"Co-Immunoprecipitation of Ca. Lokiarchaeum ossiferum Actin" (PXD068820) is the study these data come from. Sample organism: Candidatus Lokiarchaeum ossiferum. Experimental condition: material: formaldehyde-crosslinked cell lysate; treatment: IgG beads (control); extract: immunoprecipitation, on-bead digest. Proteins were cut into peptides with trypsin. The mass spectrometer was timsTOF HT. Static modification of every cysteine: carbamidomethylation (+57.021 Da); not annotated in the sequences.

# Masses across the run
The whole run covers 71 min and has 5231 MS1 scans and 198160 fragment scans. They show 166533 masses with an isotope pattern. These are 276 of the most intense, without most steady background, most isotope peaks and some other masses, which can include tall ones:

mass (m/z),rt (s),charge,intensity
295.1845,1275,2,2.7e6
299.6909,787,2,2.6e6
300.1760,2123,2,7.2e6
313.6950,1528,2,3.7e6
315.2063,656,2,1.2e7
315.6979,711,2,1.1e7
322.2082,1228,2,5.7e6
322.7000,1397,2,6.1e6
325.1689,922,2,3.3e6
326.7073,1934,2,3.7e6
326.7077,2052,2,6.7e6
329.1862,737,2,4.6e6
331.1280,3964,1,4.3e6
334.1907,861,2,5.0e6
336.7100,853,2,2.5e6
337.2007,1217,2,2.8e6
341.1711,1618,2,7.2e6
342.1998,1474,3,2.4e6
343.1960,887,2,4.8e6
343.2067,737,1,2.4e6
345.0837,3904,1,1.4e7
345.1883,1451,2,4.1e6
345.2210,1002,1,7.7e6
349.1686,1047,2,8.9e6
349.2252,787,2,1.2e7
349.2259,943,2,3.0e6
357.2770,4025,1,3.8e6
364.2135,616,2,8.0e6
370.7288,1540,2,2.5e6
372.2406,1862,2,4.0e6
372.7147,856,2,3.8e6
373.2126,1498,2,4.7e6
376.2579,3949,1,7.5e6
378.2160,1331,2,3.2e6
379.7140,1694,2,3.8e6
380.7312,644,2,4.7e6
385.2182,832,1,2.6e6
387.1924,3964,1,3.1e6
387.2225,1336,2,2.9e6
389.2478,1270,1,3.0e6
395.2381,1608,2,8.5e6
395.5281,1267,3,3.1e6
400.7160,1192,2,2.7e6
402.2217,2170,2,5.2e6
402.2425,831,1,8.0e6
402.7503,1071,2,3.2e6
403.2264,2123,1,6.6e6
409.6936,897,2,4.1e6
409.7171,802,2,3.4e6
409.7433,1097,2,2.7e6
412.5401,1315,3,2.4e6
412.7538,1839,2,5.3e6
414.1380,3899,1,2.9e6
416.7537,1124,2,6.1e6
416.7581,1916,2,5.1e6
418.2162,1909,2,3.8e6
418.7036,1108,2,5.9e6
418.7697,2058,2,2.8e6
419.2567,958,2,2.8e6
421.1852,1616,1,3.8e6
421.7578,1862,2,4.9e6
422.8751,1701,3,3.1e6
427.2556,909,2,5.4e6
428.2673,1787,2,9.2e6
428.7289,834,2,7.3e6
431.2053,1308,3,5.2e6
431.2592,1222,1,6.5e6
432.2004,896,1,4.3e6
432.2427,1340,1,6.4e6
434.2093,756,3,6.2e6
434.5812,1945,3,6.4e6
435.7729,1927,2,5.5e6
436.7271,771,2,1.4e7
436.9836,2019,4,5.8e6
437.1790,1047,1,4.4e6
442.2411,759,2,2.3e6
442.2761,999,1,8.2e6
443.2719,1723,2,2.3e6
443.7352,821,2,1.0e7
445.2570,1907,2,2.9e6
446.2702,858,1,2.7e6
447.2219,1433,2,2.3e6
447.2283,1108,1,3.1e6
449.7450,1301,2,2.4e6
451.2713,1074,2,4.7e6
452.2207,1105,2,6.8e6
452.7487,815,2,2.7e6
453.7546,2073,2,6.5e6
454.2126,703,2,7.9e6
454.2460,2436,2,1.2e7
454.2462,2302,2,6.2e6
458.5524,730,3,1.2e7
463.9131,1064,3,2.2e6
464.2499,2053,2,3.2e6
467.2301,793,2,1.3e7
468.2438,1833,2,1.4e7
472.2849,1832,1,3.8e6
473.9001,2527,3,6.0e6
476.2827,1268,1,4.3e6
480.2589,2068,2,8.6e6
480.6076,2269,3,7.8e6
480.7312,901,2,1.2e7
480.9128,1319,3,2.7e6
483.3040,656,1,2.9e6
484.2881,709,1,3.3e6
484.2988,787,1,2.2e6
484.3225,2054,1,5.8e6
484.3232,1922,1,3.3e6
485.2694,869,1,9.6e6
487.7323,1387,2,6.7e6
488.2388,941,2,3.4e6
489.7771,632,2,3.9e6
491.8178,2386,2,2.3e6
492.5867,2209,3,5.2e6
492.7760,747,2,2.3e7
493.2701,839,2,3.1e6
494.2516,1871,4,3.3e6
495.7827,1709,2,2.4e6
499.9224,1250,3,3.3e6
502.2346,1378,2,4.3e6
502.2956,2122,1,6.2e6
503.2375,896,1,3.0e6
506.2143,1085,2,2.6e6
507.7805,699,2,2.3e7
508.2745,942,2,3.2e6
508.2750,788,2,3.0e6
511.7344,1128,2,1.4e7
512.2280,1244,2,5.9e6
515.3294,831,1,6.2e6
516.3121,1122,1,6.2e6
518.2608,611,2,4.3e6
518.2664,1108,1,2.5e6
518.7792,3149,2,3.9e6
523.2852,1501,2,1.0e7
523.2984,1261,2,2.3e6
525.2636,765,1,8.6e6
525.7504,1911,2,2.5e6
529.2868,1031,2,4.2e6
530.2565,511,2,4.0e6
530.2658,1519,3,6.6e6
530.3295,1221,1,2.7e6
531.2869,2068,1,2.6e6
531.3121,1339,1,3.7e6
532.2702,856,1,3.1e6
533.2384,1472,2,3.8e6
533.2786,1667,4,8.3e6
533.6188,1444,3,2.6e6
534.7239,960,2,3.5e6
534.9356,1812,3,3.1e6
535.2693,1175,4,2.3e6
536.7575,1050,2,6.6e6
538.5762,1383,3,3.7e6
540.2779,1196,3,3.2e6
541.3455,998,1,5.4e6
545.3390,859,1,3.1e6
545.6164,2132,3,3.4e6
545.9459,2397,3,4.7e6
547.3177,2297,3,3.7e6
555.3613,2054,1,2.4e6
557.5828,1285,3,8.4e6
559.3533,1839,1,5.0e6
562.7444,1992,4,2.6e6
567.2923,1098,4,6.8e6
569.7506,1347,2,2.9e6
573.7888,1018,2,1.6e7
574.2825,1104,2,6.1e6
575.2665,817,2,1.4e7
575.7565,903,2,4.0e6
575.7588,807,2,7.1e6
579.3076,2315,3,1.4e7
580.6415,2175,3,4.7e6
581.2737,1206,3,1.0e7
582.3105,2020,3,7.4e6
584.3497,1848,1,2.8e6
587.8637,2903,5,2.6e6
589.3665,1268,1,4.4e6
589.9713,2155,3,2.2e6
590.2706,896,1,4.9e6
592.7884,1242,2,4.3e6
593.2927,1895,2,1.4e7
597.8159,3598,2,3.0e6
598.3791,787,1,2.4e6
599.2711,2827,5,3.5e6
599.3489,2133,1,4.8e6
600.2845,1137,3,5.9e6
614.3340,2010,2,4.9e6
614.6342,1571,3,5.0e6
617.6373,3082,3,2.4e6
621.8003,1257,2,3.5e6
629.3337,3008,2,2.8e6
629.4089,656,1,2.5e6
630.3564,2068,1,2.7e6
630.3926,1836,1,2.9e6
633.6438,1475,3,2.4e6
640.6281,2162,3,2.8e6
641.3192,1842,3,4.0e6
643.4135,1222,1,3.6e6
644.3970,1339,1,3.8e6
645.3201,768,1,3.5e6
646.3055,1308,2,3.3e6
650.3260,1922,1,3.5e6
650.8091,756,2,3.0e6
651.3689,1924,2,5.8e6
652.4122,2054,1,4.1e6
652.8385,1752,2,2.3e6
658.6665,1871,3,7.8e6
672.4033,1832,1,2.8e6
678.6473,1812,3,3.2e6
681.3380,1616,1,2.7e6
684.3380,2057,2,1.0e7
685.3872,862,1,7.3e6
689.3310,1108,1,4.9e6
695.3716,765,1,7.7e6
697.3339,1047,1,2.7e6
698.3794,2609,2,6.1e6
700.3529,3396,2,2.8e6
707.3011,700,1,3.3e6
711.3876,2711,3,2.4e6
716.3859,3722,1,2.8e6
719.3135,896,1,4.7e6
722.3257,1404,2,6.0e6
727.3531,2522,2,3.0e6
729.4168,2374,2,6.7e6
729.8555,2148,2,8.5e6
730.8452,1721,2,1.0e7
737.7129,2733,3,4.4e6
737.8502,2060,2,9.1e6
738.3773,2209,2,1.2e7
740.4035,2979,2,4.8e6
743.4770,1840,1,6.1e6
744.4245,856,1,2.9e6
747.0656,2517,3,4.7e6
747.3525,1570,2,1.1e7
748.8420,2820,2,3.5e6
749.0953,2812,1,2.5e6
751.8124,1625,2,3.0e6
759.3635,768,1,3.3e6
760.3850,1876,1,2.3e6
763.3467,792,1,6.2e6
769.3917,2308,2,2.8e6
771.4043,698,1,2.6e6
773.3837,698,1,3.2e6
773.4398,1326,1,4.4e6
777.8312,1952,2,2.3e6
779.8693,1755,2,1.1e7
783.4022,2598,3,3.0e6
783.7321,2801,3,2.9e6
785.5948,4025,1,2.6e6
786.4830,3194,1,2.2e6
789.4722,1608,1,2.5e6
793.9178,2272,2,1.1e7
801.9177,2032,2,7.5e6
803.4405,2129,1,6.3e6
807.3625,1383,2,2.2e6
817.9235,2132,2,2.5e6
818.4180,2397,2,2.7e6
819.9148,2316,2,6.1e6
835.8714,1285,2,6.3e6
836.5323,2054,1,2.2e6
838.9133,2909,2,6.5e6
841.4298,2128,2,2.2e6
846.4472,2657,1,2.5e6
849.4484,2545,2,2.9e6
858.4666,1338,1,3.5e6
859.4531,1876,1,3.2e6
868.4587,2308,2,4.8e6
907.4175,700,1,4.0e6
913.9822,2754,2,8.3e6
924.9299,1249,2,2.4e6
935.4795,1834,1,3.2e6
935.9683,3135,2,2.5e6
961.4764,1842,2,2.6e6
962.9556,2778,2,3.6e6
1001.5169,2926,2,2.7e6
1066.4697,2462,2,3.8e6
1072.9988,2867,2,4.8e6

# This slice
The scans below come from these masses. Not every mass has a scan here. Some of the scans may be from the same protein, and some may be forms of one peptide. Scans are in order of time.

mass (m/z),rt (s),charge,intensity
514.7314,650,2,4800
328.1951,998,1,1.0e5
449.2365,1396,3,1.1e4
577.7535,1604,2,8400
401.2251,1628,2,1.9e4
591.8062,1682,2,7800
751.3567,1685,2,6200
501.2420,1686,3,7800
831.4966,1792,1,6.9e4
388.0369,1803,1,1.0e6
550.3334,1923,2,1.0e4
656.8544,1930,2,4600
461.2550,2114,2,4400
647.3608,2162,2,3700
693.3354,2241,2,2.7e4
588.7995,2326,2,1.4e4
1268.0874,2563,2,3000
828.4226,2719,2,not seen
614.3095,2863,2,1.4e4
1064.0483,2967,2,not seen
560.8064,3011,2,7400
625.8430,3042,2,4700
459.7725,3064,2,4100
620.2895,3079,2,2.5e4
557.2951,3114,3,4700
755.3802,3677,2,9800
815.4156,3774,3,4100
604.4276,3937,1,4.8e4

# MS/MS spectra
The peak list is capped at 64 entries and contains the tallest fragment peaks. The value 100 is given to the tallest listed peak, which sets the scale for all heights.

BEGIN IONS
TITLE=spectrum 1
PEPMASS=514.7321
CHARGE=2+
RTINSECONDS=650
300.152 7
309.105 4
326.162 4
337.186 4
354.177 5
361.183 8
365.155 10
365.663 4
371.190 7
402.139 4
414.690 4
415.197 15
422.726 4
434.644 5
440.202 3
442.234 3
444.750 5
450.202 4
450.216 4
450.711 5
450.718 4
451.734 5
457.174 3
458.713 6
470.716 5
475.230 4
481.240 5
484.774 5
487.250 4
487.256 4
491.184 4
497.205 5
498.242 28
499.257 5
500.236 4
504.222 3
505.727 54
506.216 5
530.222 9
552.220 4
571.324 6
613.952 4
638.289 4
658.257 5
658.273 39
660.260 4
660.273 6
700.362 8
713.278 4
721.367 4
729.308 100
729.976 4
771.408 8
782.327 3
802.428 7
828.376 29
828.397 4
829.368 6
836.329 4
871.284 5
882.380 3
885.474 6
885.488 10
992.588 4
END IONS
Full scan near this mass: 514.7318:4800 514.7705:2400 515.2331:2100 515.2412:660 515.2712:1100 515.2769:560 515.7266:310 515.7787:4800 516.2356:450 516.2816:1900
Marked peaks: none
Leading candidate: unidentified

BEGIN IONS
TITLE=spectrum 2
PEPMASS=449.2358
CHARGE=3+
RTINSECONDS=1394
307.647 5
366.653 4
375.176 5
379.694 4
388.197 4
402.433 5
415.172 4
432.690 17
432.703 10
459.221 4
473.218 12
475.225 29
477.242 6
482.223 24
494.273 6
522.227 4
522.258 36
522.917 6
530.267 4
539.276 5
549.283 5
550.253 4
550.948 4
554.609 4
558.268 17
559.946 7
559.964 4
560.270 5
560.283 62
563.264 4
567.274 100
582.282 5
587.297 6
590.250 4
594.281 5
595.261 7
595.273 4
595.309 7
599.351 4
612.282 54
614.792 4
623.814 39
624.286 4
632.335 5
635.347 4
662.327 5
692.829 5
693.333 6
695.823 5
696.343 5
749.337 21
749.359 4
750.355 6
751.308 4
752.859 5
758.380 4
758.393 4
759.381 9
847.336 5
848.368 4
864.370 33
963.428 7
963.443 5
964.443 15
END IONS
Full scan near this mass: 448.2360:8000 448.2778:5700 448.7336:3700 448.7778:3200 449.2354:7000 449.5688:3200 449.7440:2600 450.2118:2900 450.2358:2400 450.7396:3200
Marked peaks: y4 = 475.225 | y5 +H = 612.282 | y6 +H = 749.337 | y6++ = 375.176 | y7 +D = 864.370 | y7++ = 432.690 | y8 +V = 963.443 | y8++ = 482.223 | y10++ +GL = 567.274 | y11++ +L = 623.814 | y5-H2O = 594.281 | y5-NH3 = 595.261 | y7-NH3 = 847.336 | y8-H2O++ = 473.218 | y10-H2O++ = 558.268
Leading candidate: VLGLVDHHGNER (99%)

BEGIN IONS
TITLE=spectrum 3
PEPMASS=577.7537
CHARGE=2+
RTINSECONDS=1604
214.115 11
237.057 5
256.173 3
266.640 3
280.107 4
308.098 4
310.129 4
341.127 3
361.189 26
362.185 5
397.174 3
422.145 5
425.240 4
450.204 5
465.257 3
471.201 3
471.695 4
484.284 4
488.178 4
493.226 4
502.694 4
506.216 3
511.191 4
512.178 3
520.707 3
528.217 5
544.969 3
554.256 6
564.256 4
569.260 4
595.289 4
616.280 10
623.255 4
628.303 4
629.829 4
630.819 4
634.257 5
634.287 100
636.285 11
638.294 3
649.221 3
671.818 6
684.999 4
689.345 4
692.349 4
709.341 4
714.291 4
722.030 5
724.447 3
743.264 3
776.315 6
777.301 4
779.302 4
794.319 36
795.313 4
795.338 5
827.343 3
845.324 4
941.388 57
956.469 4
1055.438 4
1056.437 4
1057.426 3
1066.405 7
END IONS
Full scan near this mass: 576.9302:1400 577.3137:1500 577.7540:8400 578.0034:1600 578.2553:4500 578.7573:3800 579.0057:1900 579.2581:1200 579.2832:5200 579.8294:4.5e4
Marked peaks: y5 = 634.287 | y6 +C = 794.319 | y7 +F = 941.388 | y7++ = 471.201 | y8 +N = 1055.438 | y8++ = 528.217 | b2 +VN = 214.115 | b3 +F = 361.189 | y5-H2O = 616.280 | y6-H2O = 776.315 | y6-NH3 = 777.301 | y8 M+1 = 1056.437
Leading candidate: VNFCPTCEK (99%)

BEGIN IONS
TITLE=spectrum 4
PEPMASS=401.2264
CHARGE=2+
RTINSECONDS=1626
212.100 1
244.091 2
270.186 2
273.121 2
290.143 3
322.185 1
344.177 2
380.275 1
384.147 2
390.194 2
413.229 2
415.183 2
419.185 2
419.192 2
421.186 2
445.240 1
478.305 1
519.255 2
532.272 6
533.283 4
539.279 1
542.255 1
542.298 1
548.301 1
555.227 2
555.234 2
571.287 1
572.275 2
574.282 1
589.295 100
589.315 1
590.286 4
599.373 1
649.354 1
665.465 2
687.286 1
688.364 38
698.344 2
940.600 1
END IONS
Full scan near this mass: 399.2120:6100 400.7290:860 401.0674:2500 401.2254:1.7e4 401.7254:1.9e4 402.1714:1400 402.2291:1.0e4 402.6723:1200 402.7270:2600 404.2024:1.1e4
Marked peaks: y2 +DR = 290.143 | y3 +E = 419.192 | y4 +L = 532.272 | y5 +G = 589.295 | y6 +V = 688.364 | b3 +IVG = 270.186 | y2-NH3 = 273.121 | y5-H2O = 571.287 | y5-NH3 = 572.275 | int(GLED) = 415.183
Leading candidate: IVGLEDR (98%)

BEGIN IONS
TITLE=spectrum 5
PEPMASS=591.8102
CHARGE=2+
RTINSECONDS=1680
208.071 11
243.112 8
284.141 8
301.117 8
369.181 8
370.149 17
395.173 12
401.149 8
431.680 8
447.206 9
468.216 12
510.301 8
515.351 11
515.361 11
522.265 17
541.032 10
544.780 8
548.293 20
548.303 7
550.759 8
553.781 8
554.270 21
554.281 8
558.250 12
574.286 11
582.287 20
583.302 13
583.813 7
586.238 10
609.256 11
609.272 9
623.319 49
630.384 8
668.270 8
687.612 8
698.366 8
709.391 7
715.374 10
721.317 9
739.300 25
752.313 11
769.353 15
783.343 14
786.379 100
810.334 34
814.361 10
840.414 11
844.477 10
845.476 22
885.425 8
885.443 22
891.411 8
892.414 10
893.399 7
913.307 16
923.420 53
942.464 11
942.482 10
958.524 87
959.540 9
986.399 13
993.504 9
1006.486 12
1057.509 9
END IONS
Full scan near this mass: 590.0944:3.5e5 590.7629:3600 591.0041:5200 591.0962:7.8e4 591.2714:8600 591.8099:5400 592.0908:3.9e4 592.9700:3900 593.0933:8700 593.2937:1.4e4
Marked peaks: y5 = 515.351 | y6 +D = 630.384 | y8 +DV = 844.477 | y9 +N = 958.524 | y10++ +H = 548.293 | b6 = 668.270 | b7 +A = 739.300 | b7++ = 370.149 | b8 +A = 810.334 | b9 +I = 923.420 | precursor-NH3++ = 583.302
Leading candidate: SHNDVDAAILK (99%)

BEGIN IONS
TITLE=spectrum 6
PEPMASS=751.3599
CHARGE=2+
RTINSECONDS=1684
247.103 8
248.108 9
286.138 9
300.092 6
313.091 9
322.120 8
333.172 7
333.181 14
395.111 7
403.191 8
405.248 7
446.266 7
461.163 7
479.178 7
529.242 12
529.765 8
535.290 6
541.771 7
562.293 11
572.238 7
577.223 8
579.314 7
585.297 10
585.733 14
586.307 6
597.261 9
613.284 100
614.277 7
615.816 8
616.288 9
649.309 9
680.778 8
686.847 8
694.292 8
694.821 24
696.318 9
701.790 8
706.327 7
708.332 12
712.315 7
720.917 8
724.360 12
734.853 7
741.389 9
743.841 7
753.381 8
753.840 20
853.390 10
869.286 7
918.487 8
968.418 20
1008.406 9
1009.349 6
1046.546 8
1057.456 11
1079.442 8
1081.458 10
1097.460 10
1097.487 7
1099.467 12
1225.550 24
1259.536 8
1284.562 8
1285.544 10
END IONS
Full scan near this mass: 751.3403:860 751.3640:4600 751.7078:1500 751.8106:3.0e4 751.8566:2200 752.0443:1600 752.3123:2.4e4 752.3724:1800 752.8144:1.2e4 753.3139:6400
Marked peaks: y3 +DAK = 333.181 | y4 +L = 446.266 | y6 +YD = 724.360 | y7 +E = 853.390 | y8 +D = 968.418 | y9 +E = 1097.460 | y10 +K = 1225.550 | y10++ = 613.284 | y11++ +Y = 694.821 | b3 +LYK = 405.248 | b5 +ED = 649.309 | b10 = 1284.562 | y6-H2O = 706.327 | y9-H2O = 1079.442
Leading candidate: LYKEDEYDLDAK (99%)

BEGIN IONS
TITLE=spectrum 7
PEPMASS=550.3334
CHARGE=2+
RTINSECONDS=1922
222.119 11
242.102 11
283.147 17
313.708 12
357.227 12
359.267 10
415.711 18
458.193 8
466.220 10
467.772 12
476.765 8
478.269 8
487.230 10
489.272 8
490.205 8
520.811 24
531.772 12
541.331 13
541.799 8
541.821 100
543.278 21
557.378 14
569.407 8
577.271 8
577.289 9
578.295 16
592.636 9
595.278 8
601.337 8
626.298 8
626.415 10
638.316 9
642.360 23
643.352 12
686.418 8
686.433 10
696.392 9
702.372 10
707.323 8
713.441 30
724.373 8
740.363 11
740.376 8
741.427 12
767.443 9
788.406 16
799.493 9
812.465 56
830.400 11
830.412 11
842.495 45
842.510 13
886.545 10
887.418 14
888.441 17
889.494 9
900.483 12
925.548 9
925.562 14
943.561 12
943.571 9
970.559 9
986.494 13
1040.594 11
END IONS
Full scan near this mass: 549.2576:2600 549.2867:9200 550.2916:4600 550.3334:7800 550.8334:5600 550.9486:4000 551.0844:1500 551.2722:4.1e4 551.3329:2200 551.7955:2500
Marked peaks: y5 = 557.378 | y6 +E = 686.418 | y7 +I = 799.493 | y8 +S = 886.545 | y9 +G = 943.561 | b6 = 642.360 | b7 +V = 741.427 | b8 +A = 812.465 | b9 +L = 925.548 | b3-H2O = 283.147 | precursor-H2O++ = 541.331 | precursor-NH3++ = 541.821
Leading candidate: RGSIEVVALR (99%)

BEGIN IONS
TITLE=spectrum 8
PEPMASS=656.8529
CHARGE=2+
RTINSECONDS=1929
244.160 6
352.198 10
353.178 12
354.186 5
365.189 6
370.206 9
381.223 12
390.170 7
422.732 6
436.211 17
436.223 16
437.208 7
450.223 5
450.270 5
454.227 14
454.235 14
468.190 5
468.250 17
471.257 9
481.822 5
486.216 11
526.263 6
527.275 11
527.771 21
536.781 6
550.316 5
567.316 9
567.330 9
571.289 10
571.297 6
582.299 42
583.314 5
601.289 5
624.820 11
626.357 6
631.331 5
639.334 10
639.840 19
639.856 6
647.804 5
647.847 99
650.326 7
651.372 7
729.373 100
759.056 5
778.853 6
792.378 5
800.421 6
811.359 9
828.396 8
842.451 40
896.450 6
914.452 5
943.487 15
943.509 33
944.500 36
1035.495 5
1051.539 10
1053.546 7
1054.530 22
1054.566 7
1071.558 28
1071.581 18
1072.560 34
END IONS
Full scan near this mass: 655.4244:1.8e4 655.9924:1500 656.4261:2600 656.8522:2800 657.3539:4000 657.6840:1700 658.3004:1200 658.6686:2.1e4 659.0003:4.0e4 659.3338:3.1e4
Marked peaks: y3 +HPK = 381.223 | y4 +S = 468.250 | y5 +N = 582.299 | y6 +F = 729.373 | y6++ = 365.189 | y7 +L = 842.451 | y8 +T = 943.509 | y9 +Q = 1071.558 | b3 +QLQ = 370.206 | b4 +T = 471.257 | y9-H2O = 1053.546 | y9-NH3 = 1054.530 | y9-H2O++ = 527.275 | y9-NH3++ = 527.771 | b3-H2O = 352.198 | b3-NH3 = 353.178 | b4-NH3 = 454.227 | b5-NH3 = 567.316 | b9-H2O = 1051.539 | b9-H2O++ = 526.263 | precursor-H2O++ = 647.847 | y9 M+1 = 1072.560
Leading candidate: QLQTLFNSHPK (99%)

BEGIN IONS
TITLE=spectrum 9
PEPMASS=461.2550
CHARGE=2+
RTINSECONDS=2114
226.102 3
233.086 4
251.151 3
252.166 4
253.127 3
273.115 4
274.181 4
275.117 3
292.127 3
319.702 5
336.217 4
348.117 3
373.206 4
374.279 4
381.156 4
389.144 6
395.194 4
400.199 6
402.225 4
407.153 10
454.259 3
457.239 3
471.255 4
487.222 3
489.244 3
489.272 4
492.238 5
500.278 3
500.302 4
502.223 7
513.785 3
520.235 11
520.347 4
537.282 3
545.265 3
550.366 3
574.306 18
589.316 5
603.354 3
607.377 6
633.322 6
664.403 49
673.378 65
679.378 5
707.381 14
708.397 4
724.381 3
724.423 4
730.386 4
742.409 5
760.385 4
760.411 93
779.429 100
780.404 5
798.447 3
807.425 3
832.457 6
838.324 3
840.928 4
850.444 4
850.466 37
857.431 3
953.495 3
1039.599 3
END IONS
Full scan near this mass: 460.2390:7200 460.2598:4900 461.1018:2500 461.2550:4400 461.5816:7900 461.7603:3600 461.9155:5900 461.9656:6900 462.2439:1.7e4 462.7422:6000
Marked peaks: y4 = 520.347 | y5 +S = 607.377 | y6 +G = 664.403 | y7 +D = 779.429 | y8 +A = 850.466 | y4-NH3++ = 252.166 | y8-H2O = 832.457 | int(GSF) = 292.127 | int(DGSF) = 407.153
Leading candidate: AADGSFILK (99%)

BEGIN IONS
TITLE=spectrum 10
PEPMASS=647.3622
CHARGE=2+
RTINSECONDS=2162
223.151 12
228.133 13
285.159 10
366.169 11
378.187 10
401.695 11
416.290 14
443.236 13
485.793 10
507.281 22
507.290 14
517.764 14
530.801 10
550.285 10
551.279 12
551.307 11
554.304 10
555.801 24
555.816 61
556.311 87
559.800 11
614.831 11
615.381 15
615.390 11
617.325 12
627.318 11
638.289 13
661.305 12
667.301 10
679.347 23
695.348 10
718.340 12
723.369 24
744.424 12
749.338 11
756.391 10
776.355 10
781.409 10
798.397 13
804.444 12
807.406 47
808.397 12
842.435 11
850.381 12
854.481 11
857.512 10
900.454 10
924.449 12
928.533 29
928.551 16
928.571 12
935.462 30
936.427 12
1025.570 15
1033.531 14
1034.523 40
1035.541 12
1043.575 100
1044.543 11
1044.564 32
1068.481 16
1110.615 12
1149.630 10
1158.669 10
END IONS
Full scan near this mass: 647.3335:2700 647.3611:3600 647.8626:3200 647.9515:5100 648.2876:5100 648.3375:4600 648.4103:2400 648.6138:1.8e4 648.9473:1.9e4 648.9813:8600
Marked peaks: y4 = 416.290 | y6 +QA = 615.381 | y7 +E = 744.424 | y8 +L = 857.512 | y9 +A = 928.551 | y10 +D = 1043.575 | b6 = 679.347 | b7 +Q = 807.406 | b9 +AG = 935.462 | b10 +V = 1034.523 | b10++ = 517.764 | y10-H2O = 1025.570 | a2 = 223.151 | int(AGV) = 228.133
Leading candidate: HLDALEQAGVIK (99%)

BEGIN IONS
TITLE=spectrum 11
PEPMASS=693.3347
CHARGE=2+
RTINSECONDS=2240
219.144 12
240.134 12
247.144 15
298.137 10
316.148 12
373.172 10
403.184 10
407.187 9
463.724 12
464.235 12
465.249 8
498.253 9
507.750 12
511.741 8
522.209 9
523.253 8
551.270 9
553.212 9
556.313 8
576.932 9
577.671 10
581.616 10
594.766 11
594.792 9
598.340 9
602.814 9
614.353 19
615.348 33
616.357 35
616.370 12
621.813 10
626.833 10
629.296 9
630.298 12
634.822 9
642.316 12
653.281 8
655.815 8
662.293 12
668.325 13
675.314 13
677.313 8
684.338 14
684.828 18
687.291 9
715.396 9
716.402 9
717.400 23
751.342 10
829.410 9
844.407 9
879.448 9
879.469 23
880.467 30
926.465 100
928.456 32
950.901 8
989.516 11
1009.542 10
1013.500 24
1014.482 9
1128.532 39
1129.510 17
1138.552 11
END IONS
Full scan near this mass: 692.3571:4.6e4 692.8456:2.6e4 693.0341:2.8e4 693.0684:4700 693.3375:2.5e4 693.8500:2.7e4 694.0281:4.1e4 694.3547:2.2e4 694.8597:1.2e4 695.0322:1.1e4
Marked peaks: y5 = 629.296 | y7 +SL = 829.410 | y8 +P = 926.465 | y9 +S = 1013.500 | y10 +D = 1128.532 | b4 = 373.172 | y9-H2O++ = 498.253 | y12-H2O++ = 655.815 | b3-H2O = 240.134 | precursor-H2O++ = 684.338 | precursor-NH3++ = 684.828 | int(SID-H2O) = 298.137 | int(SID) = 316.148 | int(SIDS) = 403.184
Leading candidate: GSIDSPSLTYSMK (90%)

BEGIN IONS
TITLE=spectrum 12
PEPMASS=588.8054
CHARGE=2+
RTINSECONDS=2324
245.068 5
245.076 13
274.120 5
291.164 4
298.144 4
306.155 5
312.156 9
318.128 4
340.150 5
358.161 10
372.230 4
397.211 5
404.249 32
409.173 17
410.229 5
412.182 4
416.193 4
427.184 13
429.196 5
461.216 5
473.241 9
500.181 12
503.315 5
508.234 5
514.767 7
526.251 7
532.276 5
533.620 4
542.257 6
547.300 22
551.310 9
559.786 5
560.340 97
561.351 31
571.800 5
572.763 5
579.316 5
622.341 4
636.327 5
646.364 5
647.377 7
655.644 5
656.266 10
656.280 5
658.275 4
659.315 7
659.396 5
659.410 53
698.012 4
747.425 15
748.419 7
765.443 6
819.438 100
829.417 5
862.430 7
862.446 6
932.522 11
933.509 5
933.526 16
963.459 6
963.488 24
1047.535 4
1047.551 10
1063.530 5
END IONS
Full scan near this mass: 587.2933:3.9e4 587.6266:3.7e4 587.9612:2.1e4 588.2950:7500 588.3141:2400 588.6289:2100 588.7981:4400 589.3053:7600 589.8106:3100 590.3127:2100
Marked peaks: y3 +SGK = 291.164 | y4 +L = 404.249 | y5 +V = 503.315 | y6 +G = 560.340 | y7 +V = 659.410 | y8 +C = 819.438 | y8++ = 410.229 | y9 +I = 932.522 | y10 +D = 1047.551 | b2 +ED = 245.076 | b3 +I = 358.161 | b3-H2O = 340.150 | b4-H2O = 500.181 | b6-H2O = 656.266 | int(IC) = 274.120 | int(CVGV) = 416.193
Leading candidate: EDICVGVLSGK (99%)

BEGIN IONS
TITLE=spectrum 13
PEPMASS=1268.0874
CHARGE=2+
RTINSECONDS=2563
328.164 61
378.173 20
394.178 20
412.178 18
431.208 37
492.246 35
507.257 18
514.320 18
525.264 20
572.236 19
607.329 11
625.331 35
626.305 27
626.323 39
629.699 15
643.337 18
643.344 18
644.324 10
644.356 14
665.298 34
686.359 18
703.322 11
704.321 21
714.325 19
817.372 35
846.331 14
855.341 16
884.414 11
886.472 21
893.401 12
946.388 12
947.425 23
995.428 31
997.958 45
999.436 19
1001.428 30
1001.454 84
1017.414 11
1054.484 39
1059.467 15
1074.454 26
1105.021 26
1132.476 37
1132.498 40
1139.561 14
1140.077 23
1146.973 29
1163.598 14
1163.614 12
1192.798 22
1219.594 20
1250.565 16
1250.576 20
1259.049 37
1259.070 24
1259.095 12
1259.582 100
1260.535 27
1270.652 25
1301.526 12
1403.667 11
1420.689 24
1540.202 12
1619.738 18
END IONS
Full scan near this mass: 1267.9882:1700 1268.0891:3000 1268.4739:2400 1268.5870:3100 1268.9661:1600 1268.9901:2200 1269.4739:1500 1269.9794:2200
Marked peaks: y6 = 703.322 | y7 +N = 817.372 | y9 +PS = 1001.454 | y10 +M = 1132.498 | b3 +QQA = 328.164 | b6 +TLT = 643.344 | b11 = 1139.561 | b13 +TY = 1403.667 | b4-NH3 = 412.178 | b5-NH3 = 525.264 | b6-H2O = 625.331 | b6-NH3 = 626.323 | precursor-H2O++ = 1259.070 | precursor-NH3++ = 1259.582 | int(VQTY) = 492.246
Leading candidate: QQATLTPGDVQTYMPSNPDETNK (90%)

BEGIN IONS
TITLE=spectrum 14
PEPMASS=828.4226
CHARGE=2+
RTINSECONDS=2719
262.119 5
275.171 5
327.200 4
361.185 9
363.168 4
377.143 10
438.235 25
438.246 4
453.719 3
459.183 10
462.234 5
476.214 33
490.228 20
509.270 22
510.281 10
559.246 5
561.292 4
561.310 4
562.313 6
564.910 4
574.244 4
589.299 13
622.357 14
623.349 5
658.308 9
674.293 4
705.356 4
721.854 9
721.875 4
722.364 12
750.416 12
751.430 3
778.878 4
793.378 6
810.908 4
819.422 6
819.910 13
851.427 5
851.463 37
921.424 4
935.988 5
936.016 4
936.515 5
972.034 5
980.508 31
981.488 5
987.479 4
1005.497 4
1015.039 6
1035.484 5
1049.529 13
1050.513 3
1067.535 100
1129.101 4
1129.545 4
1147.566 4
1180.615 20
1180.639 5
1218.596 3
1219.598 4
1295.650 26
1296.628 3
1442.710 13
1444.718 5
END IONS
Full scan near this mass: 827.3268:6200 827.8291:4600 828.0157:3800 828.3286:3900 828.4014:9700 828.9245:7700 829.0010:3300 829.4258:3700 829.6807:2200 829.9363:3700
Marked peaks: y2 +QK = 275.171 | y3 +Y = 438.235 | y4 +A = 509.270 | y5 +L = 622.357 | y6 +Q = 750.416 | y7 +T = 851.463 | y8 +E = 980.508 | y9 +S = 1067.535 | y10 +L = 1180.615 | y11 +D = 1295.650 | y12 +F = 1442.710 | y12++ = 721.854 | y13++ +N = 778.878 | b3 +VNF = 361.185 | b4 +D = 476.214 | b5 +L = 589.299 | b10 = 1147.566 | b11 +A = 1218.596 | y9-H2O = 1049.529 | y9-NH3 = 1050.513 | b4-NH3 = 459.183 | b6-H2O = 658.308 | b10-H2O = 1129.545 | precursor-H2O++ = 819.422 | precursor-NH3++ = 819.910 | int(NF) = 262.119 | int(AYQ) = 363.168 | int(NFD) = 377.143 | int(NFDL) = 490.228 | b11 M+1 = 1219.598
Leading candidate: VNFDLSETQLAYQK (99%)

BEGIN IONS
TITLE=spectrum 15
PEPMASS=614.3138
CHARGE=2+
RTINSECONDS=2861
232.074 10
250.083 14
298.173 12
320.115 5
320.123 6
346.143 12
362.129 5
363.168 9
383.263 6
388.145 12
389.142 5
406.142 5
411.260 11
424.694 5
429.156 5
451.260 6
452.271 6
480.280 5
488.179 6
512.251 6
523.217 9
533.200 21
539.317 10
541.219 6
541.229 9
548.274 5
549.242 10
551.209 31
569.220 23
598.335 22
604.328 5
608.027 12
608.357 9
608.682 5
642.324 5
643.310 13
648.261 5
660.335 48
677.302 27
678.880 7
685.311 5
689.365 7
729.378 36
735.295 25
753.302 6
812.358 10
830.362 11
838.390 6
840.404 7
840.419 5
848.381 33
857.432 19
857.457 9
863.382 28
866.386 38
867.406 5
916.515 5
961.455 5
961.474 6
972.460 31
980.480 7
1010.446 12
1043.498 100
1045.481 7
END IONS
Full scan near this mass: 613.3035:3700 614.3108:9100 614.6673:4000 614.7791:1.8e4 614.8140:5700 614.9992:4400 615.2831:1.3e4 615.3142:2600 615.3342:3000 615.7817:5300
Marked peaks: y4 = 598.335 | y5 +M = 729.378 | y6 +Q = 857.432 | y7 +D = 972.460 | y8 +A = 1043.498 | y6-NH3 = 840.404
Leading candidate: AIADQMFYIR (99%)

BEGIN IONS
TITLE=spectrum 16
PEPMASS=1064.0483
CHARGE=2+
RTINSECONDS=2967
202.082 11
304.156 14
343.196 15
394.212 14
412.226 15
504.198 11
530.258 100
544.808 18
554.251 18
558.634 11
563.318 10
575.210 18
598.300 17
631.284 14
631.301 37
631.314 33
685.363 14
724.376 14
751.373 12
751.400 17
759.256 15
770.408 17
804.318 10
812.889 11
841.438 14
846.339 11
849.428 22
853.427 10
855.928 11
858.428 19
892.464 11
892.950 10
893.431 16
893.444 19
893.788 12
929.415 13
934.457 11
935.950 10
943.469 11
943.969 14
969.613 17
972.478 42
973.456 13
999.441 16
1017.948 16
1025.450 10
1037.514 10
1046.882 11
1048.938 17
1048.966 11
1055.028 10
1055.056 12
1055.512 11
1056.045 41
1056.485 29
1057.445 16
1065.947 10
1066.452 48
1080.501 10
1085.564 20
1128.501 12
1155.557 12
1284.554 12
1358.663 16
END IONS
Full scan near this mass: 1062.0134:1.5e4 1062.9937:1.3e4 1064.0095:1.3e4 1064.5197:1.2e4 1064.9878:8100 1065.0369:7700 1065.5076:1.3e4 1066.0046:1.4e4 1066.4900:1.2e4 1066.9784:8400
Marked peaks: y2 +ER = 304.156 | y4 +PE = 530.258 | y5 +T = 631.301 | y8 +GGI = 858.428 | y9 +N = 972.478 | y10 +I = 1085.564 | y12 +CI = 1358.663 | y15++ +PEI = 849.428 | y16++ +S = 892.950 | y17++ +T = 943.469 | b3 +QIT = 343.196 | y17-H2O++ = 934.457 | b4-H2O = 412.226 | b7-H2O = 751.400 | precursor-H2O++ = 1055.028 | precursor-NH3++ = 1055.512 | y16++ M+1 = 893.444 | y17++ M+1 = 943.969
Leading candidate: QITSPEICIINGGITPEER (99%)

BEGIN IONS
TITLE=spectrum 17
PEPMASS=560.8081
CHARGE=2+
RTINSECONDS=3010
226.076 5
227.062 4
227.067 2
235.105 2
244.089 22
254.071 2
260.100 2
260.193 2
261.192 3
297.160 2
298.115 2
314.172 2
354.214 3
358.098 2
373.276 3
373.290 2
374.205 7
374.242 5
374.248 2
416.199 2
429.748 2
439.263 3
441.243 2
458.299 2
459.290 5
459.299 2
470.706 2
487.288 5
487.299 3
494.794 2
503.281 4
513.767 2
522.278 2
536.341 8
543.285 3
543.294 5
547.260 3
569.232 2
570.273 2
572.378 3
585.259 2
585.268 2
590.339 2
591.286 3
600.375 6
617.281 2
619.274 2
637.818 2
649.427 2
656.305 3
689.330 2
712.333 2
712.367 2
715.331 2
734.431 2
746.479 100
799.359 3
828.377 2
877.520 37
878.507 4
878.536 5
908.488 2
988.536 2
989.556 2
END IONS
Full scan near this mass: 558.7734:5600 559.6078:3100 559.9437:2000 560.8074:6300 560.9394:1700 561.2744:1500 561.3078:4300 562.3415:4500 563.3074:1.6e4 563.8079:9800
Marked peaks: y2 +LK = 260.193 | y3 +I = 373.276 | y4 +Y = 536.341 | y5 +L = 649.427 | y6 +P = 746.479 | y7 +M = 877.520 | y7++ = 439.263 | b2 +DQ = 244.089 | b5 +MPL = 585.268 | b2-NH3 = 227.067 | int(PLY) = 374.205 | int(PLYI) = 487.288 | int(PLYIL) = 600.375
Leading candidate: DQMPLYILK (99%)

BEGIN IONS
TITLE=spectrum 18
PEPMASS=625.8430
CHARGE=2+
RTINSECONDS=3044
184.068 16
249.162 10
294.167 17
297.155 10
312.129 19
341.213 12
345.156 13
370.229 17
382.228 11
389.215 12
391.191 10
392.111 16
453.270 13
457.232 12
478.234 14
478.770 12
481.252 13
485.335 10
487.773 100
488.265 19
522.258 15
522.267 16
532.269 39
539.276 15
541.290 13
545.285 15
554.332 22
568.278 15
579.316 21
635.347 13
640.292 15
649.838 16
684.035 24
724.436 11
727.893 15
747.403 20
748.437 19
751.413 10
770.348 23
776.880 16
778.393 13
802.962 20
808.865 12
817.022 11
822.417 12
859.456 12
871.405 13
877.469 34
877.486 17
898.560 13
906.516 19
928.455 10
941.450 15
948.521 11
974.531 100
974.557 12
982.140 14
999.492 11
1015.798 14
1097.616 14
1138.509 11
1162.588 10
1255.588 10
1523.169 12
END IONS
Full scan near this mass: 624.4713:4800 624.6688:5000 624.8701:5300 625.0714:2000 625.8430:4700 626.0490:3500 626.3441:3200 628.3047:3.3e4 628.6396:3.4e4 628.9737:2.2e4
Marked peaks: y4 = 522.267 | y5 +I = 635.347 | y6 +L = 748.437 | y7 +E = 877.486 | y8 +P = 974.531 | y8++ = 487.773 | y3-NH3 = 391.191 | y7-H2O = 859.456 | y8-H2O++ = 478.770 | a2 = 249.162 | int(LPEL) = 453.270
Leading candidate: YLPELINNFK (99%)

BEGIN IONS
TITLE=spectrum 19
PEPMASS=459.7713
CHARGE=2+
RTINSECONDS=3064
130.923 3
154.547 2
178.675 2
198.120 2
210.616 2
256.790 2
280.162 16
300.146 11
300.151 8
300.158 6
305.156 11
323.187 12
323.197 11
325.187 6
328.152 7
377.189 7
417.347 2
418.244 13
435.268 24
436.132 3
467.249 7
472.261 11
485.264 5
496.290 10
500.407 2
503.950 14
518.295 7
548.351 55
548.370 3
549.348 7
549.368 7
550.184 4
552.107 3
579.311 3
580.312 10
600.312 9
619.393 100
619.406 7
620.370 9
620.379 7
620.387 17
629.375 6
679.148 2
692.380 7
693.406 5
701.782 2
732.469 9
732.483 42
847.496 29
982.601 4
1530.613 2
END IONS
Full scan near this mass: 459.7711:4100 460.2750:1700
Marked peaks: y3 +IFR = 435.268 | y4 +L = 548.351 | y5 +A = 619.393 | y6 +L = 732.483 | y7 +D = 847.496 | b3 +ADL = 300.158 | y2-NH3 = 305.156 | y3-NH3 = 418.244
Leading candidate: ADLALIFR (90%)

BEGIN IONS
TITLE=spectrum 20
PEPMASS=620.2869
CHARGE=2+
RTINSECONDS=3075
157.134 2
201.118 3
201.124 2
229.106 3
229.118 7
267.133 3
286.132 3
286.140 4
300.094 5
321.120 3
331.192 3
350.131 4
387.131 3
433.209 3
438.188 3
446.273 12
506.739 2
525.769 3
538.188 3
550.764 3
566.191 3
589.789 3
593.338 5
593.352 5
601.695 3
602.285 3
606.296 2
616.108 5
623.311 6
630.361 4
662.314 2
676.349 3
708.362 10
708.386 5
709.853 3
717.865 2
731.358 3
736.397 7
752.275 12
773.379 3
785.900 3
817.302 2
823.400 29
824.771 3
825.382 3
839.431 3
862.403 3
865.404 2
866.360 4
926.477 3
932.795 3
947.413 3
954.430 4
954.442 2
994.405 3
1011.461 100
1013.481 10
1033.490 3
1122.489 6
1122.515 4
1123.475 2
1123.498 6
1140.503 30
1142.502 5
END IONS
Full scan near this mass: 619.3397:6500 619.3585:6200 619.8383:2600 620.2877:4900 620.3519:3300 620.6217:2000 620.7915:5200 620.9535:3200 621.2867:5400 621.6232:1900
Marked peaks: y3 +WLK = 446.273 | y4 +F = 593.338 | y6 +DD = 823.400 | y7 +M = 954.442 | y8 +G = 1011.461 | y9 +E = 1140.503 | b2 +VE = 229.118 | b3 +G = 286.140 | y9-H2O = 1122.489 | y9-NH3 = 1123.475 | a2 = 201.124 | y9-H2O M+1 = 1123.498
Leading candidate: VEGMDDFWLK (99%)

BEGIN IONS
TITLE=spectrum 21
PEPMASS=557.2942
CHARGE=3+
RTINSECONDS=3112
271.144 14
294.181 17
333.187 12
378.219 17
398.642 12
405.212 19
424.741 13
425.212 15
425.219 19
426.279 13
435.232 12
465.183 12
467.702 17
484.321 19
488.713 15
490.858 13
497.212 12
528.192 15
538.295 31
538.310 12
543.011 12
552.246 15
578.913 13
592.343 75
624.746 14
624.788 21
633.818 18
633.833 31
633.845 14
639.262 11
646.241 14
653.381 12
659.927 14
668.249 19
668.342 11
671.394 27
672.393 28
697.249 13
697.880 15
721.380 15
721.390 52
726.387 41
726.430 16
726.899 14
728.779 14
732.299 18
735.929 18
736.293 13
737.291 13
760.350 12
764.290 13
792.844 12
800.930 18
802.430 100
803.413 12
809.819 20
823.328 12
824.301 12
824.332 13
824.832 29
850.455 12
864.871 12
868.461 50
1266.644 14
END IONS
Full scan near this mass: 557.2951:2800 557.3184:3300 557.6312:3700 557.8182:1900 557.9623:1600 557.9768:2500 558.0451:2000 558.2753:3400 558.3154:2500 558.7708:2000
Marked peaks: y2 +FK = 294.181 | y5 +GIQ = 592.343 | y6 +E = 721.390 | y7 +F = 868.461 | y11 = 1266.644 | y11++ = 633.833 | y12++ +K = 697.880 | y13++ +G = 726.387 | b7 = 671.394 | b8 +M = 802.430 | y3-NH3 = 405.212 | y7-H2O = 850.455 | b7-H2O = 653.381 | int(GMFE) = 465.183
Leading candidate: AFGKPIGMFEGIQFK (99%)

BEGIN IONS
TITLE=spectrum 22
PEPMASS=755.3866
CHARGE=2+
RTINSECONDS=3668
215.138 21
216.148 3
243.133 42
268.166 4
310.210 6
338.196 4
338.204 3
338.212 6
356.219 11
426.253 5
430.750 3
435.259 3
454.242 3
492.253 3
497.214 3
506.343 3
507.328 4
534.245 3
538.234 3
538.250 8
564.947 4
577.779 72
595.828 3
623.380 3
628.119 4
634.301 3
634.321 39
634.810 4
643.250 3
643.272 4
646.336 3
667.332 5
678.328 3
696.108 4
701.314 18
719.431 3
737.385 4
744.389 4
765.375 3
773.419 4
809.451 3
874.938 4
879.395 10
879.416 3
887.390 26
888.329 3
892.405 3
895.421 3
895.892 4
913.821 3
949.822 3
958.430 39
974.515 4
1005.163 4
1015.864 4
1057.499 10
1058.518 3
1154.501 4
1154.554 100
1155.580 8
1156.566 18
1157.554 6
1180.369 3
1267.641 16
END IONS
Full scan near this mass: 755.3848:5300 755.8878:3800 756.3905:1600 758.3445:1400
Marked peaks: y4 = 538.250 | y5 +Y = 701.314 | y6 +W = 887.390 | y7 +A = 958.430 | y8 +V = 1057.499 | y9 +P = 1154.554 | y9++ = 577.779 | y10 +L = 1267.641 | y10++ = 634.321 | b2 +EI = 243.133 | b3 +L = 356.219 | b6 +PVA = 623.380 | b7 +W = 809.451 | b3-H2O = 338.204 | b4-H2O = 435.259 | a2 = 215.138 | int(PVA) = 268.166 | int(LPV) = 310.210 | int(PVAW) = 454.242
Leading candidate: EILPVAWYFDEK (99%)

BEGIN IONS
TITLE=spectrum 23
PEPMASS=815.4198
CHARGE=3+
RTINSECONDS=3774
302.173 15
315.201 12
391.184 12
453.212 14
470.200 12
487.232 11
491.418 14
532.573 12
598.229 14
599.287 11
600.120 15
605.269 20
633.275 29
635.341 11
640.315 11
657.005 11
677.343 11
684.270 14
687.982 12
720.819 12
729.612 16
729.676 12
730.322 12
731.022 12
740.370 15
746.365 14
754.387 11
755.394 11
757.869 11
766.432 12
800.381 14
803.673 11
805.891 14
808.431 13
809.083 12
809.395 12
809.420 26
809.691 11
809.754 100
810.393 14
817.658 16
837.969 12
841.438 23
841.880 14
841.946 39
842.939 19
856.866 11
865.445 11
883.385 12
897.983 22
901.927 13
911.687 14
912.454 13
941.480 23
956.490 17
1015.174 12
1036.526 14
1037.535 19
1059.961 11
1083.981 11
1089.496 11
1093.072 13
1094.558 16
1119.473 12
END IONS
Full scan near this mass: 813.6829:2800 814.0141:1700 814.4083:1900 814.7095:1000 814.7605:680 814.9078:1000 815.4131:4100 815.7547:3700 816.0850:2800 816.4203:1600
Marked peaks: y5 = 635.341 | y15++ = 841.438 | y16++ +L = 897.983 | y18++ +NY = 1036.526 | y19++ +L = 1093.072 | b4 = 487.232 | b14++ = 800.381 | b4-NH3 = 470.200 | b5-NH3 = 633.275 | b6-NH3 = 746.365 | b8-NH3 = 956.490 | b12-H2O++ = 677.343 | precursor-H2O+++ = 809.420 | precursor-NH3+++ = 809.754 | y15++ M+1 = 841.946
Leading candidate: QMLNYLPISSHSMPLPVFVDR (90%)

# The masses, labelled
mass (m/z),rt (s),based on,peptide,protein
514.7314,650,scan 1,unknown,-
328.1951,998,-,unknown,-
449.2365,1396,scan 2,VLGLVDHHGNER,VIT family protein (A0ABY6HYA2)
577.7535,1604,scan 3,VNFCPTCEK,Transcription factor S (A0ABY6HP41)
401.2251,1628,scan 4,IVGLEDR,Vitamin B12 import ATP-binding protein BtuD (A0ABY6HPL8)
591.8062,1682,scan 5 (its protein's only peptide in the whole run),SHNDVDAAILK,S-adenosyl-L-methionine-dependent tRNA 4-demethylwyosine synthase (A0ABY6HRE5) (rests on one peptide)
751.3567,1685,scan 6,LYKEDEYDLDAK,Hydrogenase maturation protease (A0ABY6HP97)
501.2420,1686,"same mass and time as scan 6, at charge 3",LYKEDEYDLDAK,Hydrogenase maturation protease (A0ABY6HP97)
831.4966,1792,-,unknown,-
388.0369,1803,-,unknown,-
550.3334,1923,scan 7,RGSIEVVALR,Vitamin B12 import ATP-binding protein BtuD (A0ABY6HPL8)
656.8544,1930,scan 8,QLQTLFNSHPK,Hydrogenase maturation protease (A0ABY6HP97)
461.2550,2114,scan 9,AADGSFILK,Transcription factor S (A0ABY6HP41)
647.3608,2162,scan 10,HLDALEQAGVIK,Uncharacterized protein (A0ABY6HY18)
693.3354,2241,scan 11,GSIDSPSLTYSMK,SCP2 domain-containing protein (A0ABY6HUN1)
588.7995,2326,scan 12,EDICVGVLSGK,SCP2 domain-containing protein (A0ABY6HUN1)
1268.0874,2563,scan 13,QQATLTPGDVQTYMPSNPDETNK,Vitamin B12 import ATP-binding protein BtuD (A0ABY6HPL8)
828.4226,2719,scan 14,VNFDLSETQLAYQK,Crotonobetainyl-CoA reductase (A0ABY6HN94)
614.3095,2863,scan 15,AIADQMFYIR,Vitamin B12 import ATP-binding protein BtuD (A0ABY6HPL8)
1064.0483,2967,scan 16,QITSPEICIINGGITPEER,Hydrogenase maturation protease (A0ABY6HP97)
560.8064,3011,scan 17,DQMPLYILK,Crotonobetainyl-CoA reductase (A0ABY6HN94)
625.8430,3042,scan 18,YLPELINNFK,Crotonobetainyl-CoA reductase (A0ABY6HN94)
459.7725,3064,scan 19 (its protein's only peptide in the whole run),ADLALIFR,Tetratricopeptide repeat protein (A0ABY6HR30) (rests on one peptide)
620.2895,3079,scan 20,VEGMDDFWLK,SCP2 domain-containing protein (A0ABY6HUN1)
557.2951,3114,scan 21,AFGKPIGMFEGIQFK,Crotonobetainyl-CoA reductase (A0ABY6HN94)
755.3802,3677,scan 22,EILPVAWYFDEK,Crotonobetainyl-CoA reductase (A0ABY6HN94)
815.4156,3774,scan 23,QMLNYLPISSHSMPLPVFVDR,Hydrogenase maturation protease (A0ABY6HP97)
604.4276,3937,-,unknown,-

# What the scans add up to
- Scans 3 and 9: 2 peptides of Transcription factor S (NEF87_001564, A0ABY6HP41). These scans cover residues 2-10 and 17-25 of its 114 residues.
- Scans 4, 7, 13 and 15: 4 peptides of Vitamin B12 import ATP-binding protein BtuD (NEF87_001750, A0ABY6HPL8). These scans cover residues 19-28, 134-140, 213-222 and 239-261 of its 288 residues.
- Scans 6, 8, 16 and 23: 4 peptides of Hydrogenase maturation protease (NEF87_001630, A0ABY6HP97). These scans cover residues 13-23, 50-68, 102-122 and 150-161 of its 199 residues.
- Scans 11, 12 and 20: 3 peptides of SCP2 domain-containing protein (NEF87_003518, A0ABY6HUN1). These scans cover residues 53-62 and 73-96 of its 135 residues.
- Scans 14, 17, 18, 21 and 22: 5 peptides of Crotonobetainyl-CoA reductase (NEF87_000329, A0ABY6HN94). These scans cover residues 2-15, 24-44, 110-119 and 271-285 of its 450 residues.